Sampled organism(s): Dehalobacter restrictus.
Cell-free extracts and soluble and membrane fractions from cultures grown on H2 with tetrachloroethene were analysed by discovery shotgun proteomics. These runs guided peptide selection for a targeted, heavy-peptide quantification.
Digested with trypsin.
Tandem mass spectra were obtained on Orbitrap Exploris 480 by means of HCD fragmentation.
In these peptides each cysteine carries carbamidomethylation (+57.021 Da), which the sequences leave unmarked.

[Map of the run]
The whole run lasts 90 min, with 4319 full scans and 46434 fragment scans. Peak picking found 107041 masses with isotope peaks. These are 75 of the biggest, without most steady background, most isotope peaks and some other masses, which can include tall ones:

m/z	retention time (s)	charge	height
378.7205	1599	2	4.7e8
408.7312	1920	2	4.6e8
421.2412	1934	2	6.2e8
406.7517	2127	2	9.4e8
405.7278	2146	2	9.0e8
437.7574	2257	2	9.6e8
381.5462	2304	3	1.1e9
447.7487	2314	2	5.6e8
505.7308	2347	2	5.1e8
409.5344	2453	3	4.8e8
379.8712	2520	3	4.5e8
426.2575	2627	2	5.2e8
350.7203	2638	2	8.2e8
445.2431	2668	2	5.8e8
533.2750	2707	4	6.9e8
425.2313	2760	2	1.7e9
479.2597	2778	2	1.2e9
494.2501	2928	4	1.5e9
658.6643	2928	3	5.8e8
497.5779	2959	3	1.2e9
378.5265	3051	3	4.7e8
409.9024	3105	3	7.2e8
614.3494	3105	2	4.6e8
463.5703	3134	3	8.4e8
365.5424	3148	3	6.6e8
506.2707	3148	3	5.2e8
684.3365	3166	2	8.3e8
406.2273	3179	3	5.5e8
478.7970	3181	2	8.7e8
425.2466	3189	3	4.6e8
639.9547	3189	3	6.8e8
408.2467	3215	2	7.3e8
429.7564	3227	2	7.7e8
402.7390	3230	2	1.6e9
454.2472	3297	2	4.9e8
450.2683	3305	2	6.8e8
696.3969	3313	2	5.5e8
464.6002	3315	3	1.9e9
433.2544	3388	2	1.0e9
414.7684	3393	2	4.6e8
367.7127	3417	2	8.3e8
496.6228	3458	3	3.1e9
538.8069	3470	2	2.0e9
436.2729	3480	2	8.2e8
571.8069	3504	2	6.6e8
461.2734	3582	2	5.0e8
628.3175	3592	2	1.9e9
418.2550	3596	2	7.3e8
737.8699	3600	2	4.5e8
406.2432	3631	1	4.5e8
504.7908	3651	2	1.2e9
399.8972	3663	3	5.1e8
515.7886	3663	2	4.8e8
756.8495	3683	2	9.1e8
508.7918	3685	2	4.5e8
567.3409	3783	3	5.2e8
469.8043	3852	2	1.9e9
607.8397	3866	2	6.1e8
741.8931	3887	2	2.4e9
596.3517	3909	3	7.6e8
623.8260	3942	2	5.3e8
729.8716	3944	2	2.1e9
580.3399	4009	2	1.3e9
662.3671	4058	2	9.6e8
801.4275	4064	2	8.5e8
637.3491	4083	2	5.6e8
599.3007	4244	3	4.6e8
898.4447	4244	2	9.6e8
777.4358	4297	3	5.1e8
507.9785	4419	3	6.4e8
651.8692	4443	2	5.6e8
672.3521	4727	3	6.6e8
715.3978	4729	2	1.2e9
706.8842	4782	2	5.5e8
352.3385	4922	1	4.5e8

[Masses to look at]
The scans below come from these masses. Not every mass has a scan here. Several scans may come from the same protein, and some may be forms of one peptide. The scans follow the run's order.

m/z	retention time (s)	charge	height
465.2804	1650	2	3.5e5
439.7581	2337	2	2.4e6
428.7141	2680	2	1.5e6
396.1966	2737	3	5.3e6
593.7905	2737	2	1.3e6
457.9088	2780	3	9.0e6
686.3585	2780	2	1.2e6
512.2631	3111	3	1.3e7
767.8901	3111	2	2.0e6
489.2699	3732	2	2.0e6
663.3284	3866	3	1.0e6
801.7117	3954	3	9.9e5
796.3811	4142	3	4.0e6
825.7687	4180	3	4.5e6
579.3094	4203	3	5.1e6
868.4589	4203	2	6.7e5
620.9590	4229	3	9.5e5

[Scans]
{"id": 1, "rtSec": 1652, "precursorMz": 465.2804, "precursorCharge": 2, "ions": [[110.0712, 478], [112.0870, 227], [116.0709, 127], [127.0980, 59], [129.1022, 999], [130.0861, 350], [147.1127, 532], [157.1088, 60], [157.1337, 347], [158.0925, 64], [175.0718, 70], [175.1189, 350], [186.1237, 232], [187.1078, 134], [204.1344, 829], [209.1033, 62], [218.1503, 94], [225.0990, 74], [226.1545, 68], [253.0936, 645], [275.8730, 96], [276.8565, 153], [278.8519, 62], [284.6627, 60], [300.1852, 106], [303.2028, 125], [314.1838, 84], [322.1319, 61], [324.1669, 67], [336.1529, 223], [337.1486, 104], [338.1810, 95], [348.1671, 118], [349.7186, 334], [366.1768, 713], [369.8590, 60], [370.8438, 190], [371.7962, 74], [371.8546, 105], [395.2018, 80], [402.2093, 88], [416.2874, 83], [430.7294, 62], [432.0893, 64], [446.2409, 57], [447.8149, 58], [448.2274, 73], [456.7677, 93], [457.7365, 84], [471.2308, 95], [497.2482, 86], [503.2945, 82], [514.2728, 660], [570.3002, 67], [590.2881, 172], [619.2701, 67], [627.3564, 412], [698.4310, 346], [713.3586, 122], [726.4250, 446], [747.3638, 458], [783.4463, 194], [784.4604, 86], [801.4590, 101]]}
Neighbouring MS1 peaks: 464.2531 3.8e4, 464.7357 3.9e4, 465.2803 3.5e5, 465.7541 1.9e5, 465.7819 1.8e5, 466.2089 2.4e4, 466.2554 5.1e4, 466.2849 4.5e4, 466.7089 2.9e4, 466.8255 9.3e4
Ranked matches:
* RKNDLVGK (98%)
Source protein: ATP-binding cassette domain-containing protein (GQ588_01775, A0A857DFR1)
Matched peaks: y1 (147.1127) | y2 (204.1344) | y3 (303.2028) | y4 (416.2874) | b4 (514.2728) | b5 (627.3564) | b5++ (314.1838) | b6 (726.4250) | b7 (783.4463) | y1-H2O (129.1022) | y1-NH3 (130.0861) | y2-H2O (186.1237) | y2-NH3 (187.1078) | b4-NH3 (497.2482) | a6 (698.4310) | parent-NH3++ (456.7677) | immonium R-NH3 (112.0870)

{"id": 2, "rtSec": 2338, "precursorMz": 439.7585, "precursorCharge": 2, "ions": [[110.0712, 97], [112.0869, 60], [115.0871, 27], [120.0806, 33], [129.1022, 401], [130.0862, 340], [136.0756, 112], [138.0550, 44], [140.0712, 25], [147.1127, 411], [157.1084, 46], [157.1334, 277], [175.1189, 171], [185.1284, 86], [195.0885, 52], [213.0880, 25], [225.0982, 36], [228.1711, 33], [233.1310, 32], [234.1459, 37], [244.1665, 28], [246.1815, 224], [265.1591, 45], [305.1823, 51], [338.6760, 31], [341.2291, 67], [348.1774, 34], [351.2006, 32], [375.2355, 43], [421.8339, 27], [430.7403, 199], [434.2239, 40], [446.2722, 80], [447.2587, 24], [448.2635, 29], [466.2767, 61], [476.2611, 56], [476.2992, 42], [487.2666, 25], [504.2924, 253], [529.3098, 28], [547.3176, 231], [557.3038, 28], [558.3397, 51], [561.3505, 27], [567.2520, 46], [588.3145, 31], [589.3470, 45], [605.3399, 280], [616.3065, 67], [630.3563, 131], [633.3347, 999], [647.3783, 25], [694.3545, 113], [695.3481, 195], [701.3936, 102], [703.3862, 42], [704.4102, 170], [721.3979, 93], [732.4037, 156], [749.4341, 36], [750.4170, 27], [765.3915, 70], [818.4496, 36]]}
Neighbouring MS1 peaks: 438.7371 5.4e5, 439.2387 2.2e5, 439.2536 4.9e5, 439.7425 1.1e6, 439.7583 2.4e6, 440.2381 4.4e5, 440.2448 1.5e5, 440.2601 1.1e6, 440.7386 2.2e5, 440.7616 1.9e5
Ranked matches:
* RLAYEVK (95%)
Source protein: Small ribosomal subunit protein bS6 (rpsF, A0A857DPB0)
Matched peaks: y1 (147.1127) | y2 (246.1815) | b3 (341.2291) | b4 (504.2924) | b5 (633.3347) | b6 (732.4037) | y1-H2O (129.1022) | y1-NH3 (130.0862) | y2-H2O (228.1711) | b4-NH3 (487.2666) | b5-NH3 (616.3065) | a4 (476.2992) | a5 (605.3399) | a6 (704.4102) | int LA-CO (157.1334) | int LA (185.1284) | immonium R-NH3 (112.0869) | immonium Y (136.0756)

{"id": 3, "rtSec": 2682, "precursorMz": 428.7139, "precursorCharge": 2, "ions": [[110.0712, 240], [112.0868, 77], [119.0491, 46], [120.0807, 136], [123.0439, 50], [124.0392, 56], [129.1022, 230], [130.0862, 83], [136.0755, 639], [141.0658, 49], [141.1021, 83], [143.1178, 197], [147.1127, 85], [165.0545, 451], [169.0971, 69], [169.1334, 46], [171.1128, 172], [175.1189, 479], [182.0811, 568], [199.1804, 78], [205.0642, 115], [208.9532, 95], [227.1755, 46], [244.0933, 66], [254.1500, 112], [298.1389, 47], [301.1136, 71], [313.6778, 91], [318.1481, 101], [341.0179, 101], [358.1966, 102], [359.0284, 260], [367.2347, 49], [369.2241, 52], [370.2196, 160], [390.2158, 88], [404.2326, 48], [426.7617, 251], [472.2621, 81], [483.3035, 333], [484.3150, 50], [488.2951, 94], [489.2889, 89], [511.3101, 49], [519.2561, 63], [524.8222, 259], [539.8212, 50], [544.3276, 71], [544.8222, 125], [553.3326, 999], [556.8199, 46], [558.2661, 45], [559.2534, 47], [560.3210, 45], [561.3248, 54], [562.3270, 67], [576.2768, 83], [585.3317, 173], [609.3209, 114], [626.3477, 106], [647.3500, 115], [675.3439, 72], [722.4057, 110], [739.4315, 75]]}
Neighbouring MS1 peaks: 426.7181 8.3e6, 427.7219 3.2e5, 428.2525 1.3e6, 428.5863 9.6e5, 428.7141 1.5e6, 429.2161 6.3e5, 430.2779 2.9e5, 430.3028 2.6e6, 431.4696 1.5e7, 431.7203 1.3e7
Ranked matches:
* KFNEGVY (40%)
Source protein: Small ribosomal subunit protein bS6 (rpsF, A0A857DPB0), if the peptide is right
Matched peaks: y1 (182.0811) | b3 (390.2158) | b4 (519.2561) | b5 (576.2768) | b6 (675.3439) | b5-H2O (558.2661) | b5-NH3 (559.2534) | a6 (647.3500) | immonium F (120.0807) | immonium Y (136.0755)

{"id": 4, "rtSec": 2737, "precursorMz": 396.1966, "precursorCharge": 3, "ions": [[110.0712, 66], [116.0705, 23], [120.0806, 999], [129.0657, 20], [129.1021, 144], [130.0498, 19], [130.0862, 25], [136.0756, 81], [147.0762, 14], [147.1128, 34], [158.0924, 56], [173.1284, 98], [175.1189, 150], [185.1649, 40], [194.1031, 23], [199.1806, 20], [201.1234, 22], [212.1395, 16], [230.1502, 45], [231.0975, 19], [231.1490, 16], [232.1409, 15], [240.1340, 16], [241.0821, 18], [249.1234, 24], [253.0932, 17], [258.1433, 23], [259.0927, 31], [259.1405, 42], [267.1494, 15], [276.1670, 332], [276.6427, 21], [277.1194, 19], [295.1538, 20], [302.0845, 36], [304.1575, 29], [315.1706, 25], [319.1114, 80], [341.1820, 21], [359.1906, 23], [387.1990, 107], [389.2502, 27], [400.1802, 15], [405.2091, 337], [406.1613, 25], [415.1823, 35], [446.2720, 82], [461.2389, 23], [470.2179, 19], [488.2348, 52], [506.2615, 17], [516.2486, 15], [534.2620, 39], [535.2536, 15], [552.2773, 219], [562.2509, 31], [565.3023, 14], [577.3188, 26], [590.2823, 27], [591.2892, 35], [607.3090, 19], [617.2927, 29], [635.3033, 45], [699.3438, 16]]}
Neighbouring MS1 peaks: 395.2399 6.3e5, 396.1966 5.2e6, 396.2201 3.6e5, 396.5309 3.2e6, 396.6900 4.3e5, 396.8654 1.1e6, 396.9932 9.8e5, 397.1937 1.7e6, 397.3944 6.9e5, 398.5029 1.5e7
Ranked matches:
* TKEEFFETR (98%)
Source protein: ATP-binding cassette domain-containing protein (GQ588_01775, A0A857DFR1)
Matched peaks: y1 (175.1189) | y2 (276.1670) | y3 (405.2091) | y4 (552.2773) | y4++ (276.6427) | y5 (699.3438) | b2 (230.1502) | b3 (359.1906) | b4 (488.2348) | b5 (635.3033) | y1-NH3 (158.0924) | y2-NH3 (259.1405) | y3-H2O (387.1990) | y3-H2O++ (194.1031) | y4-H2O (534.2620) | y4-NH3 (535.2536) | b2-H2O (212.1395) | b3-H2O (341.1820) | b5-H2O (617.2927) | a5 (607.3090) | int ET (231.0975) | int KE-H2O (240.1340) | int EE-H2O (241.0821) | int EF-CO (249.1234) | int KE (258.1433) | int EE (259.0927) | int EF (277.1194) | int EEF (406.1613) | immonium F (120.0806)

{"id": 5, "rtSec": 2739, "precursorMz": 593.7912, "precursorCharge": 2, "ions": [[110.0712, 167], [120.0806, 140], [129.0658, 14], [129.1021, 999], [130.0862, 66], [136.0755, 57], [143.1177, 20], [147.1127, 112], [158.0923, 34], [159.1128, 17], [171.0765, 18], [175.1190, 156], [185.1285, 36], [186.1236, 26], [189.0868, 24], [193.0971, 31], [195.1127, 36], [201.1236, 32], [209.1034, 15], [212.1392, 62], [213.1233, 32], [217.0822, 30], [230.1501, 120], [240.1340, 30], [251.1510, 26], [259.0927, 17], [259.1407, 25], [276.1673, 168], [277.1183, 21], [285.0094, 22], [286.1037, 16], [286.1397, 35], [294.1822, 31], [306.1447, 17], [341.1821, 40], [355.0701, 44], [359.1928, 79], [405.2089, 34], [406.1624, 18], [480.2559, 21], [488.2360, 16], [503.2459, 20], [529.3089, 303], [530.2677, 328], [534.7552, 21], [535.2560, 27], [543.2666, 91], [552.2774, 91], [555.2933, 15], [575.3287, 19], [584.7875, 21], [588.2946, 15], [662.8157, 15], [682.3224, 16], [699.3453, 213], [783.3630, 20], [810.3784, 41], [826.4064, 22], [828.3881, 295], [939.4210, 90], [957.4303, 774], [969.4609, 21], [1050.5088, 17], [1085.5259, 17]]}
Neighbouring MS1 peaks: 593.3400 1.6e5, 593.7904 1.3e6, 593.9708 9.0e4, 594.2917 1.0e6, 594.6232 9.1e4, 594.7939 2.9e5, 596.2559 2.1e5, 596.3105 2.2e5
Same neutral mass as scan 4, at another charge and at about the same time. Recurring here: that scan's b2, b3, b4, y1, y2, y3, y4 and y5.
Ranked matches:
* TKEEFFETR (99%)
Source protein: ATP-binding cassette domain-containing protein (GQ588_01775, A0A857DFR1)
Matched peaks: y1 (175.1190) | y2 (276.1673) | y3 (405.2089) | y4 (552.2774) | y5 (699.3453) | y6 (828.3881) | y7 (957.4303) | y8 (1085.5259) | y8++ (543.2666) | b2 (230.1501) | b3 (359.1928) | b4 (488.2360) | y1-NH3 (158.0923) | y2-NH3 (259.1407) | y4-NH3 (535.2560) | y5-NH3 (682.3224) | y6-H2O (810.3784) | y7-H2O (939.4210) | y8-NH3++ (534.7552) | b2-H2O (212.1392) | b2-NH3 (213.1233) | b3-H2O (341.1821) | parent-H2O++ (584.7875) | int EE (259.0927) | int EF (277.1183) | int EEF (406.1624) | immonium F (120.0806)

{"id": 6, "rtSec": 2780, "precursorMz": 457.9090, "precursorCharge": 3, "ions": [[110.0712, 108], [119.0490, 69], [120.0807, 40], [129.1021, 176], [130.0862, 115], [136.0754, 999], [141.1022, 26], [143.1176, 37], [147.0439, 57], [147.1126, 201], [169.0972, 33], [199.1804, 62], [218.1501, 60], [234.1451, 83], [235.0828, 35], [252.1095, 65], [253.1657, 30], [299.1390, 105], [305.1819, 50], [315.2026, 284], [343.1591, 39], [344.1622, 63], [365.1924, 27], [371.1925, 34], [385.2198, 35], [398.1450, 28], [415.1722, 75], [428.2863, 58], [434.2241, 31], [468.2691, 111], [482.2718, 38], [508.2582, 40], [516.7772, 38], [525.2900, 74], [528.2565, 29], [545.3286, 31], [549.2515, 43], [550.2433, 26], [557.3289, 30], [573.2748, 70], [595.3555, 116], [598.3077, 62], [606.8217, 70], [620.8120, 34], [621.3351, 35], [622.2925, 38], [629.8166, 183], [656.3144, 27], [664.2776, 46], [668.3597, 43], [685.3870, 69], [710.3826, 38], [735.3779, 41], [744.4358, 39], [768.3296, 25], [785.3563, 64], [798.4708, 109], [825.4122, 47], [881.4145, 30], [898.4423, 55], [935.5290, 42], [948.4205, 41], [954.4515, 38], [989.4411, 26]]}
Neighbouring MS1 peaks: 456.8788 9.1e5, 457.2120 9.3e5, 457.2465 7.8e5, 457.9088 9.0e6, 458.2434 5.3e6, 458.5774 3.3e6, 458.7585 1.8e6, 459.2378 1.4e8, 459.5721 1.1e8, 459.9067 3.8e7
Ranked matches:
* IIRPDLDDEASK (99%)
Source protein: Small ribosomal subunit protein bS6 (rpsF, A0A857DPB0)
Matched peaks: y1 (147.1126) | y2 (234.1451) | y3 (305.1819) | y4 (434.2241) | y5 (549.2515) | y6 (664.2776) | y9 (989.4411) | y10++ (573.2748) | y11++ (629.8166) | b5 (595.3555) | y1-H2O (129.1021) | y1-NH3 (130.0862) | y11-H2O++ (620.8120) | a2 (199.1804) | int IRPD (482.2718)

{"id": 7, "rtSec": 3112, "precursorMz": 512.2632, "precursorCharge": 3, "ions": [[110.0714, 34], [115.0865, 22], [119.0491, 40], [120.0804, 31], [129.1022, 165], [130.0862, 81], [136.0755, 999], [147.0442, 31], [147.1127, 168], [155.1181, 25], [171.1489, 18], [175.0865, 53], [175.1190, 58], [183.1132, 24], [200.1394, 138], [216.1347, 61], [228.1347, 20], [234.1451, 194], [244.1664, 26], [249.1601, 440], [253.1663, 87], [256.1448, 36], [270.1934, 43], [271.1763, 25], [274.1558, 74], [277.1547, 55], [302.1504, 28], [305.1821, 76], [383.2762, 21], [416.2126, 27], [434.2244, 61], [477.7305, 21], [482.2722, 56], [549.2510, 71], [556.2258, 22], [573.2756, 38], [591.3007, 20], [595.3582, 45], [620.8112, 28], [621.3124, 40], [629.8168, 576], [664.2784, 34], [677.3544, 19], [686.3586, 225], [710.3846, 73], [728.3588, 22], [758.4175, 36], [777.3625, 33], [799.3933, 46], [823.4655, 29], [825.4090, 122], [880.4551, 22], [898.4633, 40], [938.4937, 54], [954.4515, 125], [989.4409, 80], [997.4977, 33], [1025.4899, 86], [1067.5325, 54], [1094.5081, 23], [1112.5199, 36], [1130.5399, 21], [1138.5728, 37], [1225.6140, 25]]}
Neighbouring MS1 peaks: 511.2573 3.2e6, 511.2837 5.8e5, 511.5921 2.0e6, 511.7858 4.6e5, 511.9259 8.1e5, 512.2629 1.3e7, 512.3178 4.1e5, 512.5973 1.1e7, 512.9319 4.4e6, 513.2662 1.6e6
Relative to scan 6, the neutral mass is about 163.06 Da heavier. Recurring here: that scan's y2, y3, y4, y5, y6, y9, y10++ and y11++. Shifted by that mass: that scan's b5 to 758.4175 (b6 here).
Ranked matches:
* YIIRPDLDDEASK (99%)
Source protein: Small ribosomal subunit protein bS6 (rpsF, A0A857DPB0)
Matched peaks: y1 (147.1127) | y2 (234.1451) | y3 (305.1821) | y4 (434.2244) | y5 (549.2510) | y6 (664.2784) | y7 (777.3625) | y9 (989.4409) | y10++ (573.2756) | y11++ (629.8168) | y12++ (686.3586) | b2 (277.1547) | b6 (758.4175) | y1-H2O (129.1022) | y1-NH3 (130.0862) | y2-H2O (216.1347) | y4-H2O (416.2126) | y11-H2O++ (620.8112) | y12-H2O++ (677.3544) | a2 (249.1601) | int IR (270.1934) | int IIR (383.2762) | int IRPD (482.2722) | int PDLDD (556.2258) | immonium Y (136.0755) | y11-H2O++ isotope (621.3124)

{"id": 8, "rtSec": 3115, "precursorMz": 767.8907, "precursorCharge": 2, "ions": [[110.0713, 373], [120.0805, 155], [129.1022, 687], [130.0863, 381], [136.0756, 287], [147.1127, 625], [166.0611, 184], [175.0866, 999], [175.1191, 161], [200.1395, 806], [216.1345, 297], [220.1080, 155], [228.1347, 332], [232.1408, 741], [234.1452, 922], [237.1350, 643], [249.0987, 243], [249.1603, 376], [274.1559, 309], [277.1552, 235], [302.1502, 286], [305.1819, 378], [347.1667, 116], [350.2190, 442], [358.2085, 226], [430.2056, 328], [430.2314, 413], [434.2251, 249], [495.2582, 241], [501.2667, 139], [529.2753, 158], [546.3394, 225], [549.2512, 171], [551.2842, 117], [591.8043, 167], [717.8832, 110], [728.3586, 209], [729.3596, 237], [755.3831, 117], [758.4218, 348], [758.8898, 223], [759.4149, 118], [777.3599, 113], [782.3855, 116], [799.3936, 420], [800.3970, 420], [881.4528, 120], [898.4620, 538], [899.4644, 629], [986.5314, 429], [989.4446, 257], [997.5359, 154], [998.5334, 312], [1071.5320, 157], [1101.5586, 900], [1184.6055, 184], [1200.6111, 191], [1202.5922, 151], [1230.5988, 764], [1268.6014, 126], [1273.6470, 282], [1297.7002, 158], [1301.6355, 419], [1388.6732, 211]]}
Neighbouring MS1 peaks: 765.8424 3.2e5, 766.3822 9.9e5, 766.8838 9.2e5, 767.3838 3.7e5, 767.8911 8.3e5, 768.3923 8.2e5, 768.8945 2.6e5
The same neutral mass as scan 7, at another charge and at about the same time. Shared peaks include that scan's b6, y1, y2, y3, y4, y5, y7 and y9.
Ranked matches:
* YIIRPDLDDEASK (99%)
Source protein: Small ribosomal subunit protein bS6 (rpsF, A0A857DPB0)
Matched peaks: y1 (147.1127) | y2 (234.1452) | y3 (305.1819) | y4 (434.2251) | y5 (549.2512) | y7 (777.3599) | y9 (989.4446) | b2 (277.1552) | b4 (546.3394) | b6 (758.4218) | b8 (986.5314) | b9 (1101.5586) | b9++ (551.2842) | b10 (1230.5988) | b11 (1301.6355) | b12 (1388.6732) | y1-H2O (129.1022) | y1-NH3 (130.0863) | y2-H2O (216.1345) | a2 (249.1603) | a11 (1273.6470) | parent-H2O++ (758.8898) | immonium Y (136.0756)

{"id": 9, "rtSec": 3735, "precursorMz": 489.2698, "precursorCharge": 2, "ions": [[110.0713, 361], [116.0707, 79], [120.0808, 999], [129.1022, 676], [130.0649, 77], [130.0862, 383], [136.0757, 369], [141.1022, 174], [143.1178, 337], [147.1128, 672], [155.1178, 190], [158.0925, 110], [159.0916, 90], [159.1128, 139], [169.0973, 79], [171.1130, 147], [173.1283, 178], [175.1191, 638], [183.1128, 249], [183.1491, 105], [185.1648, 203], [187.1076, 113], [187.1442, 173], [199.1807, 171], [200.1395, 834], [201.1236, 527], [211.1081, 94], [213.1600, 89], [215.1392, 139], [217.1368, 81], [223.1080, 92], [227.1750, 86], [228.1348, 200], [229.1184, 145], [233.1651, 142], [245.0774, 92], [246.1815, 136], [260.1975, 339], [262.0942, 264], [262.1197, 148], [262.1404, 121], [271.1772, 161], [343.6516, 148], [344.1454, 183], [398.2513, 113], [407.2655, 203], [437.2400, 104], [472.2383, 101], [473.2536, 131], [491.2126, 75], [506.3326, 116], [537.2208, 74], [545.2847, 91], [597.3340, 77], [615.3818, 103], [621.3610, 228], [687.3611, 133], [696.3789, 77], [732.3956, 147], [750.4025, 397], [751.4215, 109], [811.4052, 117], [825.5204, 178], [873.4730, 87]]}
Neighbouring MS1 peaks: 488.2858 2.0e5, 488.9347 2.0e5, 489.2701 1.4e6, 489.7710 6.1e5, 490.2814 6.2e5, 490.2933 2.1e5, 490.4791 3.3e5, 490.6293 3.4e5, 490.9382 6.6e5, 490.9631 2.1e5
Ranked matches:
* NLEDVFLK (99%)
Source protein: ATP-binding cassette domain-containing protein (GQ588_01775, A0A857DFR1)
Matched peaks: y1 (147.1128) | y2 (260.1975) | y3 (407.2655) | y4 (506.3326) | y5 (621.3610) | y6 (750.4025) | b2 (228.1348) | y1-H2O (129.1022) | y1-NH3 (130.0862) | y6-H2O (732.3956) | b2-NH3 (211.1081) | a2 (200.1395) | int EDV (344.1454) | int EDVF (491.2126) | immonium F (120.0808)

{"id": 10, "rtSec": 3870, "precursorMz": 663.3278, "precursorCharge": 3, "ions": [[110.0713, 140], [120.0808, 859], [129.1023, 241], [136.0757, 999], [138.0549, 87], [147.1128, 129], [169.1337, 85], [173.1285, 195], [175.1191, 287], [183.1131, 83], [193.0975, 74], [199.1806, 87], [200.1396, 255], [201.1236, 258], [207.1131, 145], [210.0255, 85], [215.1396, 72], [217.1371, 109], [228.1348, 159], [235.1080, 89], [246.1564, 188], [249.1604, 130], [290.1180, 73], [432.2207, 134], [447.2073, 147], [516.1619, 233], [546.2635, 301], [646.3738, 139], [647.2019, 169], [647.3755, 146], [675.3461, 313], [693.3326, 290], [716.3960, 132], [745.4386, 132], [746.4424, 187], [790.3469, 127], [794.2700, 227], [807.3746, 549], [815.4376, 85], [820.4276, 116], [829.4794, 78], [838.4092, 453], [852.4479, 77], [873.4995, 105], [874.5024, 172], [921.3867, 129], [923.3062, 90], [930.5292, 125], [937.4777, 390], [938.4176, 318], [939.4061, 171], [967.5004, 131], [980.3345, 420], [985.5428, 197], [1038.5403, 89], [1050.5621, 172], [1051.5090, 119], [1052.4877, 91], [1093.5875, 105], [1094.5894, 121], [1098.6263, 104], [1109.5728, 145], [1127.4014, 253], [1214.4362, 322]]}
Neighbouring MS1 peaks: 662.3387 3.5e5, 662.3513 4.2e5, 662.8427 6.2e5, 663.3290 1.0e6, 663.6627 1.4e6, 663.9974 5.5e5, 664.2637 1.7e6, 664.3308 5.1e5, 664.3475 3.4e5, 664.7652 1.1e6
Ranked matches:
* KFNEGVYVLMNFNGEAR (99%)
Source protein: Small ribosomal subunit protein bS6 (rpsF, A0A857DPB0)
Matched peaks: y1 (175.1191) | y2 (246.1564) | y4 (432.2207) | y5 (546.2635) | y6 (693.3326) | y7 (807.3746) | y8 (938.4176) | y9 (1051.5090) | b6 (675.3461) | b7 (838.4092) | b8 (937.4777) | b9 (1050.5621) | y7-NH3 (790.3469) | y8-NH3 (921.3867) | immonium F (120.0808) | immonium Y (136.0757)
Probably co-isolated: ETGYQVMNLLR (2+, m/z 662.34): y5 (646.3738) | y6 (745.4386) | y7 (873.4995) | y9 (1093.5875)

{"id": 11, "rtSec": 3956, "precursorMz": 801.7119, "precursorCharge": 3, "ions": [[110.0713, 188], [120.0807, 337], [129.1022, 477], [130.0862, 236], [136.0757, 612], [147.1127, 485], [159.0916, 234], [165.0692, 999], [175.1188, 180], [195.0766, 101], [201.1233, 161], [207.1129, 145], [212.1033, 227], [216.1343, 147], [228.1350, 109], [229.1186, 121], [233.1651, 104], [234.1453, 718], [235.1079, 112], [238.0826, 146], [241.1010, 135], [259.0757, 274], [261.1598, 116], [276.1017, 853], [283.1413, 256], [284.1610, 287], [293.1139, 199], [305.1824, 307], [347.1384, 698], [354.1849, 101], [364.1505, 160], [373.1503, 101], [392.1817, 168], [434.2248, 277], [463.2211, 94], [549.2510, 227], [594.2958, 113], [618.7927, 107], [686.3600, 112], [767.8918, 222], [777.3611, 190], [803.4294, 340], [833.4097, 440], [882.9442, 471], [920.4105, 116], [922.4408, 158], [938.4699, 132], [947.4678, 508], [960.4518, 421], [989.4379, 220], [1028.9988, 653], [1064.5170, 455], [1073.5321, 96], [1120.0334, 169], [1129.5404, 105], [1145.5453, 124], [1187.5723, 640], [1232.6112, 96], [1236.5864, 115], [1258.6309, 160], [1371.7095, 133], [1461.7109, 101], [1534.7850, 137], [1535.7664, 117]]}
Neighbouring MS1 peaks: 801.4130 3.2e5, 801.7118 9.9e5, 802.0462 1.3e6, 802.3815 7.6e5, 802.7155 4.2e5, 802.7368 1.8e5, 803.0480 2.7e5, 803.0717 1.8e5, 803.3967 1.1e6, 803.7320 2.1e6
Against scan 7, the neutral mass is about 868.35 Da heavier. Shared peaks include scan 7's y1, y2, y3, y4, y5, y7, y9 and y12++.
Ranked matches:
* M(ox)QAYEVMYIIRPDLDDEASK (99%)
Source protein: Small ribosomal subunit protein bS6 (rpsF, A0A857DPB0)
Matched peaks: y1 (147.1127) | y2 (234.1453) | y3 (305.1824) | y4 (434.2248) | y5 (549.2510) | y7 (777.3611) | y9 (989.4379) | y10 (1145.5453) | y11 (1258.6309) | y12 (1371.7095) | y12++ (686.3600) | y13 (1534.7850) | y13++ (767.8918) | y14++ (833.4097) | y15++ (882.9442) | y16++ (947.4678) | y17++ (1028.9988) | y18++ (1064.5170) | b2 (276.1017) | b3 (347.1384) | y1-H2O (129.1022) | y1-NH3 (130.0862) | y2-H2O (216.1343) | y16-H2O++ (938.4699) | y19-NH3++ (1120.0334) | b2-CH4SO (212.1033) | b2-NH3 (259.0757) | b3-CH4SO (283.1413) | int EV-CO (201.1233) | int AY-CO (207.1129) | int EV (229.1186) | int AY (235.1079) | int YE (293.1139) | int AYE (364.1505) | int YEV (392.1817) | int AYEV (463.2211) | immonium Y (136.0757)

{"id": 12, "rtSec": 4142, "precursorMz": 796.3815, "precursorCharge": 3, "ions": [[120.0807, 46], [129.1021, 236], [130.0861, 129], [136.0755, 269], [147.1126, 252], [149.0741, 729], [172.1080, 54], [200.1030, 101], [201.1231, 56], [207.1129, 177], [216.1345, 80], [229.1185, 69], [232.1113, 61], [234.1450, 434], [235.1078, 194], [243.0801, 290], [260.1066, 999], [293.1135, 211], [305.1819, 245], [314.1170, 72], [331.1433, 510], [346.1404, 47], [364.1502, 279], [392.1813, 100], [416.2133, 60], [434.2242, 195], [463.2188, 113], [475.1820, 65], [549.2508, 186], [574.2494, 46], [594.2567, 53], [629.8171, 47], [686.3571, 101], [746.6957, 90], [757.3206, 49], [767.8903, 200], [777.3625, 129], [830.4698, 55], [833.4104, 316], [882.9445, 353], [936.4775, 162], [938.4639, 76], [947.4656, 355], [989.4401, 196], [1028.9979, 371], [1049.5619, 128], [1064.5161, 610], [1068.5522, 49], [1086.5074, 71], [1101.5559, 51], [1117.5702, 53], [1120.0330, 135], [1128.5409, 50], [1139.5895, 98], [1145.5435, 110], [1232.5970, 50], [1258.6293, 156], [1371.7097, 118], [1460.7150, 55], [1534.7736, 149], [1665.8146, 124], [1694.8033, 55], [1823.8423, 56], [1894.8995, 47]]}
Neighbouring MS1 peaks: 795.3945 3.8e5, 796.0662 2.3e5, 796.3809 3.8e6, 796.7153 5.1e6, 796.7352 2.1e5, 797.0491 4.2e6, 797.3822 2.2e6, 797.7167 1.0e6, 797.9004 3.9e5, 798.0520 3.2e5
Compared with scan 11, this peptide measures about 15.99 Da lighter. Shared peaks include that scan's y12++, y13, y13++, y14++, y15++, y16++, y17++ and y18++. Moved by the same mass: that scan's b2 to 260.1066, b3 to 331.1433.
Ranked matches:
* MQAYEVMYIIRPDLDDEASK (99%)
Source protein: Small ribosomal subunit protein bS6 (rpsF, A0A857DPB0)
Matched peaks: y1 (147.1126) | y2 (234.1450) | y3 (305.1819) | y4 (434.2242) | y5 (549.2508) | y7 (777.3625) | y9 (989.4401) | y10 (1145.5435) | y11 (1258.6293) | y11++ (629.8171) | y12 (1371.7097) | y12++ (686.3571) | y13 (1534.7736) | y13++ (767.8903) | y14 (1665.8146) | y14++ (833.4104) | y15++ (882.9445) | y16++ (947.4656) | y17++ (1028.9979) | y18++ (1064.5161) | y19++ (1128.5409) | b2 (260.1066) | b3 (331.1433) | y1-H2O (129.1021) | y1-NH3 (130.0861) | y2-H2O (216.1345) | y4-H2O (416.2133) | y16-H2O++ (938.4639) | y19-NH3++ (1120.0330) | b2-NH3 (243.0801) | b3-NH3 (314.1170) | a2 (232.1113) | int QA-CO (172.1080) | int QA (200.1030) | int EV-CO (201.1231) | int AY-CO (207.1129) | int EV (229.1185) | int AY (235.1078) | int YE (293.1135) | int AYE-H2O (346.1404) | int AYE (364.1502) | int YEV (392.1813) | int AYEV (463.2188) | immonium Y (136.0755)

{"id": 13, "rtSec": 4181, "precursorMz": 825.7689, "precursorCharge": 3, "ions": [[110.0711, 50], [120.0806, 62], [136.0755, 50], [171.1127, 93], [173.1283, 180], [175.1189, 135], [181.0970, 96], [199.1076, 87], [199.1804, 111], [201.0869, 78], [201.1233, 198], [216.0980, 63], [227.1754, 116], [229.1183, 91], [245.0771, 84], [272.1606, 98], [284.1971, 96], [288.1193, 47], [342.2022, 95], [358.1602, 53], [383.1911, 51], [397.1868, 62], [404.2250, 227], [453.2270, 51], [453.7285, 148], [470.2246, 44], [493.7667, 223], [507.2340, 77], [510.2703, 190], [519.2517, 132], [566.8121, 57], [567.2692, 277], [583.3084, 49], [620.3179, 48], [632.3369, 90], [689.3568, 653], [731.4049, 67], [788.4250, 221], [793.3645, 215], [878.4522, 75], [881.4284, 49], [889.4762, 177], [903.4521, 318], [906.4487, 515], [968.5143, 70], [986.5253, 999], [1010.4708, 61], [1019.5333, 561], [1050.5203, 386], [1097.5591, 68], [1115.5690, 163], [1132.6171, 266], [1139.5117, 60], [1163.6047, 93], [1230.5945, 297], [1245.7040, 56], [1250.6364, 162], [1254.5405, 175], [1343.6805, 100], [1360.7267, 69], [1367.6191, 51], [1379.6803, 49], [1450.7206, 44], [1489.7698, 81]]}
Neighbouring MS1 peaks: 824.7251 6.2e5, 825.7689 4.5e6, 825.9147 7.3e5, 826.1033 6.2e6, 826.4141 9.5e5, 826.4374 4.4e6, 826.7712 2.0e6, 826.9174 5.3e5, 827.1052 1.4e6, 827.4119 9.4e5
Ranked matches:
* ALMHNPEILLLDEPTVGLDASAR (99%)
Source protein: ATP-binding cassette domain-containing protein (GQ588_01775, A0A857DFR1)
Matched peaks: y1 (175.1189) | y4 (404.2250) | y5 (519.2517) | y6 (632.3369) | y7 (689.3568) | y8 (788.4250) | y9 (889.4762) | y10 (986.5253) | y10++ (493.7667) | y11 (1115.5690) | y12 (1230.5945) | y13 (1343.6805) | b4 (453.2270) | b5 (567.2692) | b7 (793.3645) | b7++ (397.1868) | b8 (906.4487) | b8++ (453.7285) | b9 (1019.5333) | b9++ (510.2703) | b10 (1132.6171) | b10++ (566.8121) | b11 (1245.7040) | b12 (1360.7267) | b13 (1489.7698) | y10-H2O (968.5143) | y11-H2O (1097.5591) | a8 (878.4522) | int GL (171.1127) | int PT-H2O (181.0970) | int PT (199.1076) | int IL-CO (199.1804) | int IL (227.1754) | int LD (229.1183) | int DE (245.0771) | int LLD (342.2022) | int LDE (358.1602) | int PTVGLD (583.3084) | immonium H (110.0711)
Probably co-isolated: SLAESLFGDENSLIR (2+, m/z 825.92): b2 (201.1233) | b3 (272.1606) | y6 (731.4049) | y8 (903.4521) | y9 (1050.5203) | y10 (1163.6047) | y11 (1250.6364) | y12 (1379.6803) | y13 (1450.7206)

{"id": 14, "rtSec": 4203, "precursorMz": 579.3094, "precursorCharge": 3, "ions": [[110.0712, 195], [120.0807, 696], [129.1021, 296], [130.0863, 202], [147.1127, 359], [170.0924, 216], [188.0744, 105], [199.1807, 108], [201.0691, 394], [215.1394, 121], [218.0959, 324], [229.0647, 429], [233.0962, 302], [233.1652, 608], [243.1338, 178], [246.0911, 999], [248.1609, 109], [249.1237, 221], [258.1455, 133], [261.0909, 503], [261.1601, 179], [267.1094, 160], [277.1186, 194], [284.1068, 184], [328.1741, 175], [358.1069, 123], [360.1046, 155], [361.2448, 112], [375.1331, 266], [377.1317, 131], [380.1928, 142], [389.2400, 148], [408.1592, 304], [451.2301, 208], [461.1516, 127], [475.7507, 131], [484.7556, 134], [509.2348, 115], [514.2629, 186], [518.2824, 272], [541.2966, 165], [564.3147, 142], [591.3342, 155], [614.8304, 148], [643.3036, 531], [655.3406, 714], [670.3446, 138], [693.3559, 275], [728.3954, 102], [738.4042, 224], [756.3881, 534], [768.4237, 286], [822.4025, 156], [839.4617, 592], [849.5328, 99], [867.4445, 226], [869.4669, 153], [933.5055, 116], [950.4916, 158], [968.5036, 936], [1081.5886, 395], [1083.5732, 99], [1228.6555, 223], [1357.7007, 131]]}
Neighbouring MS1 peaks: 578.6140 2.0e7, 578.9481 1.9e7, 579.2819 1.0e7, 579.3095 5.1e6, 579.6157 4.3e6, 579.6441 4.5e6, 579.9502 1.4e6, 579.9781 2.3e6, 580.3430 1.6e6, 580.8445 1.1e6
Ranked matches:
* ERIDELLEFTELTK (99%)
Source protein: ATP-binding cassette domain-containing protein (GQ588_01775, A0A857DFR1)
Matched peaks: y1 (147.1127) | y2 (248.1609) | y3 (361.2448) | y5 (591.3342) | y6 (738.4042) | y7 (867.4445) | b4 (514.2629) | b5 (643.3036) | b6 (756.3881) | b7 (869.4669) | y1-H2O (129.1021) | y1-NH3 (130.0863) | b4-NH3++ (249.1237) | a6 (728.3954) | immonium F (120.0807)
Probably co-isolated: MNMEFIEAIHELEK (3+, m/z 578.61): b2 (246.0911) | b3 (377.1317) | y3 (389.2400) | y4 (518.2824) | y5 (655.3406) | y6 (768.4237) | y7 (839.4617) | y8 (968.5036) | y9 (1081.5886) | y10 (1228.6555) | y11 (1357.7007)

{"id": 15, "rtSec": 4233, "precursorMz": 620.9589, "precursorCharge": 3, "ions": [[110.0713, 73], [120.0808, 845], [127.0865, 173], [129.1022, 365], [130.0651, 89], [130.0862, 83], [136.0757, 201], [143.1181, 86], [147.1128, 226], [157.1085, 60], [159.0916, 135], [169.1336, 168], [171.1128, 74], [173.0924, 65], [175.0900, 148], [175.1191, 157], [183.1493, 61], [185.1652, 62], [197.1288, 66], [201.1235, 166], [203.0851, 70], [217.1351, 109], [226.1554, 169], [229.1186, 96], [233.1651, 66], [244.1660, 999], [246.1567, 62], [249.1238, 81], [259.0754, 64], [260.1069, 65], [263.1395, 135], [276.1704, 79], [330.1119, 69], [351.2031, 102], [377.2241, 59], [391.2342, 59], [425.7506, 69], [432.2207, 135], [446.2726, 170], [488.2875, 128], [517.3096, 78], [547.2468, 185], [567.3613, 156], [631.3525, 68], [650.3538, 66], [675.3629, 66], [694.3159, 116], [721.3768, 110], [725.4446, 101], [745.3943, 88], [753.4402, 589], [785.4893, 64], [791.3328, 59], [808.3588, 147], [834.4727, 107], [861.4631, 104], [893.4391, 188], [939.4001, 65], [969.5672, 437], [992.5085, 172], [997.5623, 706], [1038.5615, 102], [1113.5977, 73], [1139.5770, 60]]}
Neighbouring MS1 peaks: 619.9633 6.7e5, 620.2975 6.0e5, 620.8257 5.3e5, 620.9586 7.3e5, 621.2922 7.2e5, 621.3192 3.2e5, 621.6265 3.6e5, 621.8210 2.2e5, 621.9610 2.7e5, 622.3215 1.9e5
Compared with scan 10, the neutral mass is about 127.11 Da lighter. Recurring here: that scan's y1, y2 and y4.
Ranked matches:
* FNEGVYVLMNFN(deam)GEAR (90%)
Source protein: Small ribosomal subunit protein bS6 (rpsF, A0A857DPB0)
Matched peaks: y1 (175.1191) | y2 (246.1567) | y4 (432.2207) | y6 (694.3159) | y7 (808.3588) | y8 (939.4001) | b5 (547.2468) | y1-H2O (157.1085) | y7-NH3 (791.3328) | immonium F (120.0808) | immonium Y (136.0757)

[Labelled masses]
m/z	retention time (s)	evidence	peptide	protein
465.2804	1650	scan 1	RKNDLVGK	ATP-binding cassette domain-containing protein (A0A857DFR1)
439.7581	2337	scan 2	RLAYEVK	rpsF
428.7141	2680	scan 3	KFNEGVY (only a guess)	rpsF, if the peptide is right
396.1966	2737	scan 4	TKEEFFETR	ATP-binding cassette domain-containing protein (A0A857DFR1)
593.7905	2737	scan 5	TKEEFFETR	ATP-binding cassette domain-containing protein (A0A857DFR1)
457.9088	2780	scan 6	IIRPDLDDEASK	rpsF
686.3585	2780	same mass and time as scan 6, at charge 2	IIRPDLDDEASK	rpsF
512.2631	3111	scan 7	YIIRPDLDDEASK	rpsF
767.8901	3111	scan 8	YIIRPDLDDEASK	rpsF
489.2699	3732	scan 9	NLEDVFLK	ATP-binding cassette domain-containing protein (A0A857DFR1)
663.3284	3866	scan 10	KFNEGVYVLMNFNGEAR	rpsF
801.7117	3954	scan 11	M(ox)QAYEVMYIIRPDLDDEASK	rpsF
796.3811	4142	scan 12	MQAYEVMYIIRPDLDDEASK	rpsF
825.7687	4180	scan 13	ALMHNPEILLLDEPTVGLDASAR	ATP-binding cassette domain-containing protein (A0A857DFR1)
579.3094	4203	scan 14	ERIDELLEFTELTK	ATP-binding cassette domain-containing protein (A0A857DFR1)
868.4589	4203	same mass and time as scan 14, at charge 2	ERIDELLEFTELTK	ATP-binding cassette domain-containing protein (A0A857DFR1)
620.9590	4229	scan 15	FNEGVYVLMNFN(deam)GEAR	rpsF

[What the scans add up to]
- Scans 1, 4, 5, 9, 13 and 14: 5 peptides of ATP-binding cassette domain-containing protein (GQ588_01775, A0A857DFR1). These scans cover residues 111-132, 146-168, 236-244 and 264-271 of its 279 residues.
- Scans 2, 6, 7, 8, 10, 11, 12 and 15: 6 peptides of Small ribosomal subunit protein bS6 (rpsF, A0A857DPB0). These scans cover residues 1-20 and 47-70 of its 94 residues. Scan 3 may belong here too.